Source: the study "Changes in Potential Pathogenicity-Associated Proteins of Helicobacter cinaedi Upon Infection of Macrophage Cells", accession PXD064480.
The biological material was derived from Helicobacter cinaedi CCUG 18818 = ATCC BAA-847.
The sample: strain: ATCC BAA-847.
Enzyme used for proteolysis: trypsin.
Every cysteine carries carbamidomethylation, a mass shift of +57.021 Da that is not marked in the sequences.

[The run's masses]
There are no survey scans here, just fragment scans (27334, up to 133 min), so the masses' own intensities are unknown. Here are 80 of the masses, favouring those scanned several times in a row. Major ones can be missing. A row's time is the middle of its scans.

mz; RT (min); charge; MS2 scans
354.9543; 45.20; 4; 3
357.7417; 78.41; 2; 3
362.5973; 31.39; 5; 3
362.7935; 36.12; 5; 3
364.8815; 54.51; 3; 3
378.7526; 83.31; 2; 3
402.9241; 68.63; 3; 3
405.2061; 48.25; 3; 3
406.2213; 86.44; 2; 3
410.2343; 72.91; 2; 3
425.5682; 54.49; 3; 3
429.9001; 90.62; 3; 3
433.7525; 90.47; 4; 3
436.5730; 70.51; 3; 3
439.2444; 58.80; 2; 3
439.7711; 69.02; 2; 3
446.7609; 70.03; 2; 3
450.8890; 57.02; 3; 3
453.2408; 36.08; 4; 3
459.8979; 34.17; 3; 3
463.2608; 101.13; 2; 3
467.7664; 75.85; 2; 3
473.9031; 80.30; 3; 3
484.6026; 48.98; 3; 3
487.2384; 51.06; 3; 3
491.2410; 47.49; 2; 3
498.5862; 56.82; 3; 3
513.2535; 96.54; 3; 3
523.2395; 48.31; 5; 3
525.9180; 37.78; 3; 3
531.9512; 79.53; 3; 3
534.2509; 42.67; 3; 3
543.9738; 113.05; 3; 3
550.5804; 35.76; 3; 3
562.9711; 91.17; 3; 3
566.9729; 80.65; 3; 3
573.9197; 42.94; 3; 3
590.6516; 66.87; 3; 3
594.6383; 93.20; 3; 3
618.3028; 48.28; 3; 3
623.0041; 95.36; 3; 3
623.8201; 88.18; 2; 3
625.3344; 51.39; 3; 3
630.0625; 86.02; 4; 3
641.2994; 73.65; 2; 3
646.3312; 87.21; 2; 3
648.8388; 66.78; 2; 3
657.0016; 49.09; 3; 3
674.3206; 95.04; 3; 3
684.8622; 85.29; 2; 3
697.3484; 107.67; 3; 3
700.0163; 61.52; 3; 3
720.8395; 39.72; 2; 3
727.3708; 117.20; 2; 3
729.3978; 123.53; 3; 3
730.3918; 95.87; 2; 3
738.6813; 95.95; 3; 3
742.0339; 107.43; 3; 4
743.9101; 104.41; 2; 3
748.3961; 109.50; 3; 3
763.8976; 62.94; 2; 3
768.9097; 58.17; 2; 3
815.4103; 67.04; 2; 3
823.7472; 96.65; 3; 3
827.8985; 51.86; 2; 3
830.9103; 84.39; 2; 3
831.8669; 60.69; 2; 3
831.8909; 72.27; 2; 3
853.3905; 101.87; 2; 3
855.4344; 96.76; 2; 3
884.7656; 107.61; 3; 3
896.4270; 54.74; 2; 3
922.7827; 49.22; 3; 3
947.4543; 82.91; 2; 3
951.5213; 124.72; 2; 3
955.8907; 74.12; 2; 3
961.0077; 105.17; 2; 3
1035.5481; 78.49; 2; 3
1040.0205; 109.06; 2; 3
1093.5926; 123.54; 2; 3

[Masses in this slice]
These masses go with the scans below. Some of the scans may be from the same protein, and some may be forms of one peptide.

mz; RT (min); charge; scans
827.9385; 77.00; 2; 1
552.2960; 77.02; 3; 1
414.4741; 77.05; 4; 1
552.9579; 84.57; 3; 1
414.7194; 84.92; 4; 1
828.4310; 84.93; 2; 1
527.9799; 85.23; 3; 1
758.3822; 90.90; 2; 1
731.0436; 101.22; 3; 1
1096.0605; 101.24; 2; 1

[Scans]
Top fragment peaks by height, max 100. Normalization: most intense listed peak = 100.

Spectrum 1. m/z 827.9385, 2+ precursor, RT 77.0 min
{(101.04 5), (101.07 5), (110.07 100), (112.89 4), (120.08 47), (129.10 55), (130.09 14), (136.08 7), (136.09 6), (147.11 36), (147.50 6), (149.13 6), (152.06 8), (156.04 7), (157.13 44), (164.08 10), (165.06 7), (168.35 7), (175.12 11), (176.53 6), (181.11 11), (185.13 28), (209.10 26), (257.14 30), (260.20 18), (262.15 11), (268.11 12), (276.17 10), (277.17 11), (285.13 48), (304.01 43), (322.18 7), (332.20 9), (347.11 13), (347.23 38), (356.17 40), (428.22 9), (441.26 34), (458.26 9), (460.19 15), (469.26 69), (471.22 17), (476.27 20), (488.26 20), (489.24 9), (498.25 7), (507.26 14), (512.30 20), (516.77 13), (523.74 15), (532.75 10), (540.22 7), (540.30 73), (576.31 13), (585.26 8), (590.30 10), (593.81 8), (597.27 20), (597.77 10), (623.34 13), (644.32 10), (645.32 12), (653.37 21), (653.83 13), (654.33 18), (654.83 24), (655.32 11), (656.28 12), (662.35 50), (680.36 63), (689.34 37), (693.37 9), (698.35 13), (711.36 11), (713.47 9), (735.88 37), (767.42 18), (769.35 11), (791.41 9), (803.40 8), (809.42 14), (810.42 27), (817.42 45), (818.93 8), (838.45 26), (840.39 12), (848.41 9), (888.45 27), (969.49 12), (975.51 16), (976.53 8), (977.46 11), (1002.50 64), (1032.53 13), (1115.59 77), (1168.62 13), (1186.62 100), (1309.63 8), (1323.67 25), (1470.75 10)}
Interpreted peaks: 110.07 -> Imm-H, 120.08 -> Imm-F, 129.10 -> y1-H2O+, 130.09 -> y1-NH3+, 147.11 -> y1+, 157.13 -> a2+, 181.11 -> internal HA-CO, 185.13 -> b2+, 209.10 -> internal HA, 257.14 -> internal FH-CO, 260.20 -> y2+, 285.13 -> internal FH, 322.18 -> internal HAL, 332.20 -> b3+, 347.23 -> y3+, 356.17 -> internal FHA, 441.26 -> a4+, 458.26 -> y4-H2O+, 469.26 -> b4+, 476.27 -> y4+, 488.26 -> b9++, 512.30 -> a5+, 516.77 -> b10++, 540.30 -> b5+, 590.30 -> b11++, 593.81 -> y11++, 623.34 -> y5+, 653.37 -> b6+, 653.83 -> y12-NH3++, 654.33 -> y12-NH3++ isotope, 654.83 -> b12++, 662.35 -> y12++, 680.36 -> y6+, 689.34 -> b13-H2O++, 698.35 -> b13++, 735.88 -> y13++, 767.42 -> b7+, 817.42 -> y7+, 818.93 -> parent-H2O++, 838.45 -> b8+, 888.45 -> y8+, 975.51 -> b9+, 1002.50 -> y9+, 1032.53 -> b10+, 1115.59 -> y10+, 1168.62 -> y11-H2O+, 1186.62 -> y11+, 1323.67 -> y12+, 1470.75 -> y13+
Sequences that fit:
- AIFHALNAHGFESLK, high, 99%
Protein: Phosphoribosylformylglycinamidine synthase subunit PurS (purS, A0AAI8MMV0)

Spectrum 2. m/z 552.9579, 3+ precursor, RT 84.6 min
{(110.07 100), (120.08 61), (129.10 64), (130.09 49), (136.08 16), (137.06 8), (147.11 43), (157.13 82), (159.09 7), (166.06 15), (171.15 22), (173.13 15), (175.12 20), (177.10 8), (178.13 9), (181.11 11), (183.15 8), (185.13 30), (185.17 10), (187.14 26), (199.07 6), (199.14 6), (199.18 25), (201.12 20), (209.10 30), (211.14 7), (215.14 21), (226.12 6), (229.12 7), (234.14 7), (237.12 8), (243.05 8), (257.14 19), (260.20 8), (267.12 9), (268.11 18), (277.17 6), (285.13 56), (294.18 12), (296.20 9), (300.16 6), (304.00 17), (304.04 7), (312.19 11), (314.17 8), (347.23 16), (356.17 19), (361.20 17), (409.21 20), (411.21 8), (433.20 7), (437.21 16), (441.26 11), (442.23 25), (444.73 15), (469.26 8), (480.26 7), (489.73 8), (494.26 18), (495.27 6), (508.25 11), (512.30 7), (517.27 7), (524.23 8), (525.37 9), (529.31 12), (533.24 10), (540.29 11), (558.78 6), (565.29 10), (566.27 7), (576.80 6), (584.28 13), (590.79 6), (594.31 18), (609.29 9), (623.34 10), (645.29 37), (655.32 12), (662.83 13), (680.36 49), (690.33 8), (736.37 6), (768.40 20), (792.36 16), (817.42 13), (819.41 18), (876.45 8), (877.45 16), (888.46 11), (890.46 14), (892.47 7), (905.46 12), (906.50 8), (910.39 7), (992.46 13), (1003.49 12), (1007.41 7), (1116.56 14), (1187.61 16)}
Interpreted peaks: 110.07 -> Imm-H, 120.08 -> Imm-F, 129.10 -> y1-H2O+, 130.09 -> y1-NH3+, 147.11 -> y1+, 157.13 -> a2+, 173.13 -> internal SL-CO, 181.11 -> internal HA-CO, 185.13 -> b2+, 201.12 -> internal SL, 209.10 -> internal HA, 229.12 -> internal LN(+0.98), 257.14 -> internal FH-CO, 260.20 -> y2+, 285.13 -> internal FH, 300.16 -> internal ALN(+0.98), 347.23 -> y3+, 356.17 -> internal FHA, 409.21 -> y7++, 437.21 -> internal HALN(+0.98), 441.26 -> a4+, 442.23 -> y12+++, 444.73 -> y8++, 469.26 -> b4+, 508.25 -> b10-H2O++, 512.30 -> a5+, 517.27 -> b10++, 540.29 -> b5+, 558.78 -> y10++, 590.79 -> b11++, 594.31 -> y11++, 623.34 -> y5+, 655.32 -> b12++, 662.83 -> y12++, 680.36 -> y6+, 690.33 -> b13-NH3++, 736.37 -> y13++, 768.40 -> b7+, 817.42 -> y7+, 888.46 -> y8+, 1003.49 -> y9+, 1116.56 -> y10+, 1187.61 -> y11+
Sequences that fit:
- AIFHALN(+0.98)AHGFESLK picked at isotope +1, fairly high, 90%
Protein: Phosphoribosylformylglycinamidine synthase subunit PurS (purS, A0AAI8MMV0)

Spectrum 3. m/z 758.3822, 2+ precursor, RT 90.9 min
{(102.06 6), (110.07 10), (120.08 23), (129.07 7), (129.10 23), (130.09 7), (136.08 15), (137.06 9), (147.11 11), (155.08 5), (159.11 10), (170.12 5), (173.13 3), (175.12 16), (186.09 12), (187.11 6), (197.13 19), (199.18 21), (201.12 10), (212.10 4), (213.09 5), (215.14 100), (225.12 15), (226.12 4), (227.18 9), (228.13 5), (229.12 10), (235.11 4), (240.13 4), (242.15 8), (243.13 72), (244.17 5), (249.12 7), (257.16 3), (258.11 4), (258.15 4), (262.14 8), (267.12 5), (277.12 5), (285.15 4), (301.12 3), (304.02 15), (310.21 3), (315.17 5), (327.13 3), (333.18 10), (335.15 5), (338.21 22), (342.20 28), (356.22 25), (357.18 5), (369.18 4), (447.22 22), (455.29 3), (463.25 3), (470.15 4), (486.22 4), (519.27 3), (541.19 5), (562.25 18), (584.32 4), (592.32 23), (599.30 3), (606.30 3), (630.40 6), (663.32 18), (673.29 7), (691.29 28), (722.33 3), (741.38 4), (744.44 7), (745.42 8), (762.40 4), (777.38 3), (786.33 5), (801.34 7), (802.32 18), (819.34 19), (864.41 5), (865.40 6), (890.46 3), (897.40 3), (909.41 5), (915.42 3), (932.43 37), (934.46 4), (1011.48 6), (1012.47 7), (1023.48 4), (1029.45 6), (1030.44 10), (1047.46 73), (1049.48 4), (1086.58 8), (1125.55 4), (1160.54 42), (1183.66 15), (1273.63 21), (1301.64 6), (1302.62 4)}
Interpreted peaks: 102.06 -> a1+, 129.10 -> y1-H2O+, 130.09 -> y1-NH3+, 147.11 -> y1+, 186.09 -> internal NA, 199.18 -> internal IL-CO, 201.12 -> internal LD-CO, 215.14 -> a2+, 225.12 -> b2-H2O+, 227.18 -> internal IL, 229.12 -> internal LD, 242.15 -> internal LQ, 243.13 -> b2+, 258.11 -> internal QE, 262.14 -> y2+, 301.12 -> internal DNA, 315.17 -> y3-H2O+, 333.18 -> y3+, 338.21 -> b3-H2O+, 342.20 -> internal LLD, 356.22 -> b3+, 357.18 -> internal DLQ, 447.22 -> y4+, 455.29 -> internal ILLD, 486.22 -> internal DLQE, 562.25 -> y5+, 584.32 -> b5+, 691.29 -> y6+, 801.34 -> y7-H2O+, 802.32 -> y7-NH3+, 819.34 -> y7+, 932.43 -> y8+, 1029.45 -> y9-H2O+, 1030.44 -> y9-NH3+, 1047.46 -> y9+, 1160.54 -> y10+, 1273.63 -> y11+
Sequences that fit:
- EILLDLQEDNADK, high, 99%
Protein: Phosphoribosylformylglycinamidine synthase subunit PurS (purS, A0AAI8MMV0)

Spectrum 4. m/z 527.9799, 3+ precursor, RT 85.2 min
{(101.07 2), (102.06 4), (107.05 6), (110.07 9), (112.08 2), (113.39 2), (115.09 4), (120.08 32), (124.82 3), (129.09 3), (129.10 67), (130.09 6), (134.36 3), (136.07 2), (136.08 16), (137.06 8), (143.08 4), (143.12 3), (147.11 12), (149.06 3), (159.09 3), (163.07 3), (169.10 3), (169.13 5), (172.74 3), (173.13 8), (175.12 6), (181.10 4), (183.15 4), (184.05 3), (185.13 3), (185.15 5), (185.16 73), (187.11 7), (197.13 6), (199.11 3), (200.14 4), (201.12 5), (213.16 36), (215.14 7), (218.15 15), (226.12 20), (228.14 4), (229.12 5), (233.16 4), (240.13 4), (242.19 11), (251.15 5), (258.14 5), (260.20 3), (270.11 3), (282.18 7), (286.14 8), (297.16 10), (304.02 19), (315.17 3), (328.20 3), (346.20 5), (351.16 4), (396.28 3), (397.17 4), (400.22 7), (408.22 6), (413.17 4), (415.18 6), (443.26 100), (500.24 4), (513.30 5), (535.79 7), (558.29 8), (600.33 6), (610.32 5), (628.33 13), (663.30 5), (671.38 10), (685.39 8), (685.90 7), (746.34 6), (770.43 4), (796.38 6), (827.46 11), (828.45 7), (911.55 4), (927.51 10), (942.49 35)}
Interpreted peaks: 101.07 -> Imm-Q, 129.10 -> y1-H2O+, 130.09 -> y1-NH3+, 147.11 -> y1+, 169.10 -> internal VS-H2O, 185.16 -> a2+, 187.11 -> internal VS, 200.14 -> y2-H2O+, 201.12 -> y2-NH3+, 213.16 -> b2+, 218.15 -> y2+, 226.12 -> internal PQ, 229.12 -> internal LD, 242.19 -> internal LK, 297.16 -> internal PQA, 328.20 -> y3-H2O+, 346.20 -> y3+, 400.22 -> internal KN(+0.98)GV, 443.26 -> y4+, 535.79 -> y10++, 558.29 -> y5+, 671.38 -> y6+, 685.39 -> y13++, 770.43 -> y7+, 827.46 -> y8+, 911.55 -> b9+, 942.49 -> y9+
Sequences that fit:
- VLVSLKN(+0.98)GVLDPQAK, high, 98%
Protein: Phosphoribosylformylglycinamidine synthase subunit PurS (purS, A0AAI8MMV0)

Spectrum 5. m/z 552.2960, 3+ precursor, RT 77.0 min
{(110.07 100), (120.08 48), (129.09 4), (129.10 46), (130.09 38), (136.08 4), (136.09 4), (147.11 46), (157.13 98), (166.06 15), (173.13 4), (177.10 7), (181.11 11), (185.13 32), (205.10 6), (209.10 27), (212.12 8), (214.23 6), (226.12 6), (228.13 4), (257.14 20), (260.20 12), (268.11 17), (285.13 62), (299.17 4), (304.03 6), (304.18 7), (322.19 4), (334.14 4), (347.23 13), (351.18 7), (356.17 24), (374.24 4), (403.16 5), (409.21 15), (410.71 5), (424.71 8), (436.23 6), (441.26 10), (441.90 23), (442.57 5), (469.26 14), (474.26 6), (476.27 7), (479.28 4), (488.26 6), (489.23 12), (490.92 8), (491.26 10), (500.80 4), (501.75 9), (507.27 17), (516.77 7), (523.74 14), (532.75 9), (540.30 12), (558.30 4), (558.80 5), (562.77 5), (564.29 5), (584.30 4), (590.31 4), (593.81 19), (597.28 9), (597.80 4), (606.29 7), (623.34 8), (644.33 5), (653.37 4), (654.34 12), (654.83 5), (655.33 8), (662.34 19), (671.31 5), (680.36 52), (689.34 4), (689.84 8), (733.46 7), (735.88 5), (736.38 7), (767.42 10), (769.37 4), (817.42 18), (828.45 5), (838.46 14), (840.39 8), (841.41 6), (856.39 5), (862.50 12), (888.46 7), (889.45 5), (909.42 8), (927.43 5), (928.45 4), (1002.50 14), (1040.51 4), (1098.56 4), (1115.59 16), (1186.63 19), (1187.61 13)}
Same neutral mass as scan 1, in a different charge state and at about the same time. Recurring here: that scan's y7+, y8+, y9+, y10+, y11+, y11++, y12++ and y13++.
Interpreted peaks: 110.07 -> Imm-H, 120.08 -> Imm-F, 129.10 -> y1-H2O+, 130.09 -> y1-NH3+, 147.11 -> y1+, 157.13 -> a2+, 177.10 -> internal GF-CO, 181.11 -> internal HA-CO, 185.13 -> b2+, 205.10 -> internal GF, 209.10 -> internal HA, 228.13 -> internal LN, 257.14 -> internal FH-CO, 260.20 -> y2+, 285.13 -> internal FH, 299.17 -> internal ALN, 322.19 -> internal HAL, 334.14 -> internal GFE, 347.23 -> y3+, 356.17 -> internal FHA, 409.21 -> y7++, 436.23 -> internal HALN, 441.26 -> a4+, 441.90 -> y12+++, 469.26 -> b4+, 476.27 -> y4+, 488.26 -> b9++, 490.92 -> y13+++, 491.26 -> y13+++ isotope, 501.75 -> y9++, 516.77 -> b10++, 540.30 -> b5+, 558.30 -> y10++, 558.80 -> y10++ isotope, 590.31 -> b11++, 593.81 -> y11++, 623.34 -> y5+, 653.37 -> b6+, 654.83 -> b12++, 655.33 -> b12++ isotope, 662.34 -> y12++, 680.36 -> y6+, 689.34 -> b13-H2O++, 689.84 -> b13-NH3++, 735.88 -> y13++, 736.38 -> y13++ isotope, 767.42 -> b7+, 817.42 -> y7+, 838.46 -> b8+, 888.46 -> y8+, 1002.50 -> y9+, 1098.56 -> y10-NH3+, 1115.59 -> y10+, 1186.63 -> y11+
Sequences that fit:
- AIFHALNAHGFESLK, high, 99%
Protein: Phosphoribosylformylglycinamidine synthase subunit PurS (purS, A0AAI8MMV0)

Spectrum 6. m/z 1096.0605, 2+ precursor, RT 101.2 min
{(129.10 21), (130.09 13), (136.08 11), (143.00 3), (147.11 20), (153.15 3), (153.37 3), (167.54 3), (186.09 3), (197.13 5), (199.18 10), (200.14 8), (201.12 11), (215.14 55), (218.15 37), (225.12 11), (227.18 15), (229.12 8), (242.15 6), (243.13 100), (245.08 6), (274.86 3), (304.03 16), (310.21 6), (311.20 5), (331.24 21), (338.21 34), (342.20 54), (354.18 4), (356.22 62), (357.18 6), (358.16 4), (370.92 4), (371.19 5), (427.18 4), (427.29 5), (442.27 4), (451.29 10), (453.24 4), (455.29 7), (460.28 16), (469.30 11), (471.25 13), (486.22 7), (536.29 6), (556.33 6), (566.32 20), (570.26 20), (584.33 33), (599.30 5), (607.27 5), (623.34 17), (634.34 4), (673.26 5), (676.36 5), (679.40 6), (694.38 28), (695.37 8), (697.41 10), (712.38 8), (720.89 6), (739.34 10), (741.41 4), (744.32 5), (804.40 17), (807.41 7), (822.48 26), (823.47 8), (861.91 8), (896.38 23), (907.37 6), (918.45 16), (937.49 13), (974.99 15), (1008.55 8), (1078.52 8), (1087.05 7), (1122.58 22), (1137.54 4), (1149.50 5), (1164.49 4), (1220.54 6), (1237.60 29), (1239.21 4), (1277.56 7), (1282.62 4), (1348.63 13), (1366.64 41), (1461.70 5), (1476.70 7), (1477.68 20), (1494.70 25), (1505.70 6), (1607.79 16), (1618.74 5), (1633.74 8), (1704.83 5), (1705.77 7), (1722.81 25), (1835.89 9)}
Against scan 3, the neutral mass is about 675.36 Da heavier. Shared peaks include scan 3's b2+, b3+, b5+ and y1+. Shifted by that mass: scan 3's y2+ to 937.49 (y8+ here), y3+ to 1008.55 (y9+ here), y4+ to 1122.58 (y10+ here), y5+ to 1237.60 (y11+ here), y6+ to 1366.64 (y12+ here).
Interpreted peaks: 129.10 -> y1-H2O+, 130.09 -> y1-NH3+, 136.08 -> Imm-Y, 147.11 -> y1+, 186.09 -> internal NA, 199.18 -> internal IL-CO, 200.14 -> y2-H2O+, 201.12 -> y2-NH3+, 215.14 -> a2+, 218.15 -> y2+, 225.12 -> b2-H2O+, 227.18 -> internal IL, 229.12 -> internal LD, 242.15 -> internal LQ, 243.13 -> b2+, 245.08 -> internal ED, 331.24 -> y3+, 338.21 -> b3-H2O+, 342.20 -> internal LLD, 356.22 -> b3+, 357.18 -> internal DLQ, 371.19 -> internal LQE, 442.27 -> y4-H2O+, 451.29 -> b4-H2O+, 455.29 -> internal ILLD, 460.28 -> y4+, 469.30 -> b4+, 486.22 -> internal DLQE, 556.33 -> a5+, 566.32 -> b5-H2O+, 584.33 -> b5+, 623.34 -> y5+, 676.36 -> y6-H2O+, 679.40 -> b6-H2O+, 694.38 -> y6+, 697.41 -> b6+, 739.34 -> y13-NH3++, 804.40 -> y14++, 822.48 -> y7+, 861.91 -> y15++, 918.45 -> y16++, 937.49 -> y8+, 974.99 -> y17++, 1008.55 -> y9+, 1087.05 -> parent-H2O++, 1122.58 -> y10+, 1237.60 -> y11+, 1348.63 -> y12-H2O+, 1366.64 -> y12+, 1476.70 -> y13-H2O+, 1477.68 -> y13-NH3+, 1494.70 -> y13+, 1607.79 -> y14+, 1704.83 -> y15-H2O+, 1705.77 -> y15-NH3+, 1722.81 -> y15+, 1835.89 -> y16+
Sequences that fit:
- EILLDLQEDNADKAYEIAK, high, 99%
Protein: Phosphoribosylformylglycinamidine synthase subunit PurS (purS, A0AAI8MMV0)

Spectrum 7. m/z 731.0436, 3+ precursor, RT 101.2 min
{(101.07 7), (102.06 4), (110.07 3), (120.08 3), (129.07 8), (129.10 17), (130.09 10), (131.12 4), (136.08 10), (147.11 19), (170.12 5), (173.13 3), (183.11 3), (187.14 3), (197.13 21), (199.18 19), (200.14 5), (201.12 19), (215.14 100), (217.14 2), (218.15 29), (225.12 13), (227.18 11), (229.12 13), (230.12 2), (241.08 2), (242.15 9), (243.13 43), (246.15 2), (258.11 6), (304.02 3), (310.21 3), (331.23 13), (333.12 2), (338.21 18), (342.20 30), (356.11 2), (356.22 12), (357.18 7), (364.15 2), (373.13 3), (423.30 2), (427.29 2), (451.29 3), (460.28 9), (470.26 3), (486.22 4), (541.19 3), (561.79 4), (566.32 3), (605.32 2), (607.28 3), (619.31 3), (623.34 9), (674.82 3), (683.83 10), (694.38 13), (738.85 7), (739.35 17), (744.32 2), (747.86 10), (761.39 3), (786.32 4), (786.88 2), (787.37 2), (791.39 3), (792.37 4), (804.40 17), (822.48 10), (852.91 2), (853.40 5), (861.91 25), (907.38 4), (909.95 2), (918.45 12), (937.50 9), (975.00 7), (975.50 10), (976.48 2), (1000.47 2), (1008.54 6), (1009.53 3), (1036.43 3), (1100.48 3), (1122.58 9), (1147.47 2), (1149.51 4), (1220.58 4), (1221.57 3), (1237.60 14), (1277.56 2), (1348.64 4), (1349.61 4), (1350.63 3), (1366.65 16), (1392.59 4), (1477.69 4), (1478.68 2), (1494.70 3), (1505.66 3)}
The same neutral mass as scan 6, in a different charge state and at about the same time. Recurring here: scan 6's y10+, y11+, y12+, y13+, y14++, y15++, y16++ and y17++.
Interpreted peaks: 101.07 -> Imm-Q, 102.06 -> a1+, 129.10 -> y1-H2O+, 130.09 -> y1-NH3+, 136.08 -> Imm-Y, 147.11 -> y1+, 199.18 -> internal IL-CO, 200.14 -> y2-H2O+, 201.12 -> y2-NH3+, 215.14 -> a2+, 218.15 -> y2+, 225.12 -> b2-H2O+, 227.18 -> internal IL, 229.12 -> internal LD, 242.15 -> internal LQ, 243.13 -> b2+, 258.11 -> internal QE, 331.23 -> y3+, 338.21 -> b3-H2O+, 342.20 -> internal LLD, 356.22 -> b3+, 357.18 -> internal DLQ, 364.15 -> internal AYE, 373.13 -> internal QED, 451.29 -> b4-H2O+, 460.28 -> y4+, 470.26 -> internal LDLQ, 486.22 -> internal DLQE, 561.79 -> y10++, 566.32 -> b5-H2O+, 605.32 -> y5-H2O+, 619.31 -> y11++, 623.34 -> y5+, 674.82 -> y12-H2O++, 683.83 -> y12++, 694.38 -> y6+, 738.85 -> y13-H2O++, 739.35 -> y13-NH3++, 747.86 -> y13++, 804.40 -> y14++, 822.48 -> y7+, 852.91 -> y15-H2O++, 853.40 -> y15-NH3++, 861.91 -> y15++, 909.95 -> y16-NH3++, 918.45 -> y16++, 937.50 -> y8+, 975.00 -> y17++, 975.50 -> y17++ isotope, 1008.54 -> y9+, 1122.58 -> y10+, 1220.58 -> y11-NH3+, 1237.60 -> y11+, 1348.64 -> y12-H2O+, 1366.65 -> y12+, 1477.69 -> y13-NH3+, 1494.70 -> y13+
Sequences that fit:
- EILLDLQEDNADKAYEIAK, high, 99%
Protein: Phosphoribosylformylglycinamidine synthase subunit PurS (purS, A0AAI8MMV0)

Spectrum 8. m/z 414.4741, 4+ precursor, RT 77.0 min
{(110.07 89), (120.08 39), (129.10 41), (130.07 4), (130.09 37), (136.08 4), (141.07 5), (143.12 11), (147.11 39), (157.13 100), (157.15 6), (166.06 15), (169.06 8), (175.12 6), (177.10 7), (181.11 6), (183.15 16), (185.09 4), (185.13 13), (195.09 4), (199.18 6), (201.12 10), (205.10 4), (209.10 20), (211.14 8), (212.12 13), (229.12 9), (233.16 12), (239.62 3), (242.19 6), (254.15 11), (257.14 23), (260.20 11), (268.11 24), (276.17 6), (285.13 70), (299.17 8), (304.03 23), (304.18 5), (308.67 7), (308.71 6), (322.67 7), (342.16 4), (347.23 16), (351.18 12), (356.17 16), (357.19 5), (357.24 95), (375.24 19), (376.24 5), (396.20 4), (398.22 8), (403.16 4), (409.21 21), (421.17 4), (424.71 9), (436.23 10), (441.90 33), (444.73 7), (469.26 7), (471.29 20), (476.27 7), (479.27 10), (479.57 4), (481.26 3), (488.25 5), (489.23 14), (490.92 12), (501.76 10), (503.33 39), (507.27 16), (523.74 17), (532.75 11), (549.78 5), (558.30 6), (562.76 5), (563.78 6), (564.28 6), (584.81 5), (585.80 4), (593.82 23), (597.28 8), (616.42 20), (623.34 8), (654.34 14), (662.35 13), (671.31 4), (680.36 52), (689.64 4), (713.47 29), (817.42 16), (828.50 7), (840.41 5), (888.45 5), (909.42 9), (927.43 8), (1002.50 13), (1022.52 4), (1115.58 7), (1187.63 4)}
Same neutral mass as scan 5, in a different charge state and at about the same time. Recurring here: that scan's y9+, y9++, y10+, y10++, y11++, y12++, y12+++ and y13+++.
Interpreted peaks: 110.07 -> Imm-H, 120.08 -> Imm-F, 129.10 -> y1-H2O+, 130.09 -> y1-NH3+, 147.11 -> y1+, 157.13 -> a2+, 177.10 -> internal GF-CO, 181.11 -> internal HA-CO, 185.13 -> b2+, 195.09 -> internal HG, 201.12 -> internal SL, 205.10 -> internal GF, 209.10 -> internal HA, 242.19 -> y2-H2O+, 257.14 -> internal FH-CO, 260.20 -> y2+, 285.13 -> internal FH, 299.17 -> internal ALN, 342.16 -> internal HGF, 347.23 -> y3+, 356.17 -> internal FHA, 396.20 -> y11+++, 398.22 -> internal IFH, 409.21 -> y7++, 421.17 -> internal GFES, 436.23 -> y8-NH3++, 441.90 -> y12+++, 444.73 -> y8++, 469.26 -> b4+, 476.27 -> y4+, 488.25 -> b9++, 490.92 -> y13+++, 501.76 -> y9++, 549.78 -> y10-NH3++, 558.30 -> y10++, 584.81 -> y11-H2O++, 593.82 -> y11++, 623.34 -> y5+, 662.35 -> y12++, 680.36 -> y6+, 817.42 -> y7+, 888.45 -> y8+, 1002.50 -> y9+, 1115.58 -> y10+
Sequences that fit:
- AIFHALNAHGFESLK, high, 99%
Protein: Phosphoribosylformylglycinamidine synthase subunit PurS (purS, A0AAI8MMV0)
Likely interfering peptide: EGIIDPLKVTR, 3+, precursor 414.25. Ions: 175.12 -> y1+, 276.17 -> y2+, 375.24 -> y3+, 503.33 -> y4+, 616.42 -> y5+, 713.47 -> y6+, 828.50 -> y7+

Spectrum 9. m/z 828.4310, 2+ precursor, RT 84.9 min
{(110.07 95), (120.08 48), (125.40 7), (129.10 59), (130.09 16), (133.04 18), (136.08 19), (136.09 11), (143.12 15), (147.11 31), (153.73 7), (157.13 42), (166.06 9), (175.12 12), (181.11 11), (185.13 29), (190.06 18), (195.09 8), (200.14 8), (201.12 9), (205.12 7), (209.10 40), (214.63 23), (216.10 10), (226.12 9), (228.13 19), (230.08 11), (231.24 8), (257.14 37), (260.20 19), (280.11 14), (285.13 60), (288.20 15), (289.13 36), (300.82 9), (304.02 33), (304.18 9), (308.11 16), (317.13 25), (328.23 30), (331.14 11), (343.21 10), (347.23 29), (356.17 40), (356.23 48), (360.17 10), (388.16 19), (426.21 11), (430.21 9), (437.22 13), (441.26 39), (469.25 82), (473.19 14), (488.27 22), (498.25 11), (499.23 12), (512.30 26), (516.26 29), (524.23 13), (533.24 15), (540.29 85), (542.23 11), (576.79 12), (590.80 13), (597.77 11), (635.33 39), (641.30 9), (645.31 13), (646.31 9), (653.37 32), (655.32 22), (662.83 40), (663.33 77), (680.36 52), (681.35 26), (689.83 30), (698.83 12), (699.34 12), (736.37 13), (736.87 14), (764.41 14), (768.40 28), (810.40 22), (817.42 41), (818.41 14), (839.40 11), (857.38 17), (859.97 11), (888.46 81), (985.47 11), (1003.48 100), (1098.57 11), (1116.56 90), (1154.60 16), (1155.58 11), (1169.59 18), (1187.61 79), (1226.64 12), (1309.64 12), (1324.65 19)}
Compared with scan 8, this peptide measures about 0.98 Da heavier. The peaks in common include scan 8's b2+, b4+, y1+, y2+, y3+, y6+, y7+ and y8+. Shifted by that mass, divided by the ion's charge: scan 8's y9+ to 1003.48, y10+ to 1116.56, y12++ to 662.83.
Interpreted peaks: 110.07 -> Imm-H, 120.08 -> Imm-F, 129.10 -> y1-H2O+, 130.09 -> y1-NH3+, 147.11 -> y1+, 157.13 -> a2+, 181.11 -> internal HA-CO, 185.13 -> b2+, 195.09 -> internal HG, 201.12 -> internal SL, 209.10 -> internal HA, 257.14 -> internal FH-CO, 260.20 -> y2+, 285.13 -> internal FH, 347.23 -> y3+, 356.17 -> internal FHA, 441.26 -> a4+, 469.25 -> b4+, 512.30 -> a5+, 540.29 -> b5+, 590.80 -> b11++, 646.31 -> b12-H2O++, 653.37 -> b6+, 655.32 -> b12++, 662.83 -> y12++, 663.33 -> y6-NH3+, 680.36 -> y6+, 689.83 -> b13-H2O++, 698.83 -> b13++, 736.37 -> y13++, 768.40 -> b7+, 817.42 -> y7+, 888.46 -> y8+, 985.47 -> y9-H2O+, 1003.48 -> y9+, 1098.57 -> y10-H2O+, 1116.56 -> y10+, 1169.59 -> y11-H2O+, 1187.61 -> y11+, 1309.64 -> b12+, 1324.65 -> y12+
Sequences that fit:
- AIFHALN(+0.98)AHGFESLK, high, 99%
Protein: Phosphoribosylformylglycinamidine synthase subunit PurS (purS, A0AAI8MMV0)

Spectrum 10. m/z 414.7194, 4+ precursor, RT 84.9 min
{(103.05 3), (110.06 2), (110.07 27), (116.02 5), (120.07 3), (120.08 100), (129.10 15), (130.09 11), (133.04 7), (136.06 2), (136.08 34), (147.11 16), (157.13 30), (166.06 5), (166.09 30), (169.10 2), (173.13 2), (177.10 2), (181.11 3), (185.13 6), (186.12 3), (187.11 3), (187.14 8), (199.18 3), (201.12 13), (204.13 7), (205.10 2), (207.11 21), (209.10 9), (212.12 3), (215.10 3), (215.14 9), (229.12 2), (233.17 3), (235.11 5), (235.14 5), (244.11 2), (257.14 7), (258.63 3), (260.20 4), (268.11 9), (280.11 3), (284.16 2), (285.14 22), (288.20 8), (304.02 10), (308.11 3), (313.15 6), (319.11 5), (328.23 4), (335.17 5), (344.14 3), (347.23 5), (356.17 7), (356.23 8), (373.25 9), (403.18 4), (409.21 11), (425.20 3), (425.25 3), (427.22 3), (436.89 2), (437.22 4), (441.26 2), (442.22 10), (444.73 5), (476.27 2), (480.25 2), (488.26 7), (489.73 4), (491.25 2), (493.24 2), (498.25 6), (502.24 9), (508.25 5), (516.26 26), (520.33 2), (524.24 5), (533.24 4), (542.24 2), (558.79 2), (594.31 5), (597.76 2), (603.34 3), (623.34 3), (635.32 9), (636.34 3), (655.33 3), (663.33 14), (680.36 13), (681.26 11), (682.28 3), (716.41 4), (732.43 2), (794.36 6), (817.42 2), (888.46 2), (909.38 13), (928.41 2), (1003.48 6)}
Same neutral mass as scan 9, in a different charge state and at about the same time. Shared peaks include scan 9's b12++, y1+, y2+, y3+, y6+, y7+, y8+ and y9+.
Interpreted peaks: 110.07 -> Imm-H, 120.08 -> Imm-F, 129.10 -> y1-H2O+, 130.09 -> y1-NH3+, 147.11 -> y1+, 157.13 -> a2+, 185.13 -> b2+, 260.20 -> y2+, 347.23 -> y3+, 356.17 -> internal FHA, 409.21 -> y7++, 437.22 -> b12+++, 442.22 -> y12+++, 444.73 -> y8++, 476.27 -> y4+, 480.25 -> b9-NH3++, 491.25 -> y13+++, 493.24 -> y9-H2O++, 502.24 -> y9++, 508.25 -> b10-H2O++, 558.79 -> y10++, 594.31 -> y11++, 623.34 -> y5+, 655.33 -> b12++, 663.33 -> y6-NH3+, 680.36 -> y6+, 817.42 -> y7+, 888.46 -> y8+, 1003.48 -> y9+
Sequences that fit:
- AIFHALN(+0.98)AHGFESLK, high, 99%
Protein: Phosphoribosylformylglycinamidine synthase subunit PurS (purS, A0AAI8MMV0)

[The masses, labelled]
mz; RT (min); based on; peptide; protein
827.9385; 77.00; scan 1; AIFHALNAHGFESLK; purS
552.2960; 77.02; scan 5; AIFHALNAHGFESLK; purS
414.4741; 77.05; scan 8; AIFHALNAHGFESLK; purS
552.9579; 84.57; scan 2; AIFHALN(+0.98)AHGFESLK picked at isotope +1; purS
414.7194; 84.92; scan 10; AIFHALN(+0.98)AHGFESLK; purS
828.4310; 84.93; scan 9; AIFHALN(+0.98)AHGFESLK; purS
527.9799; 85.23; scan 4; VLVSLKN(+0.98)GVLDPQAK; purS
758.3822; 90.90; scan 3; EILLDLQEDNADK; purS
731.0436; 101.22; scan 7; EILLDLQEDNADKAYEIAK; purS
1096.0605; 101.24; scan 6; EILLDLQEDNADKAYEIAK; purS

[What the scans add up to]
- Scans 1, 2, 3, 4, 5, 6, 7, 8, 9 and 10: 4 peptides of Phosphoribosylformylglycinamidine synthase subunit PurS (purS, A0AAI8MMV0). These scans cover residues 5-34 and 41-59 of its 80 residues.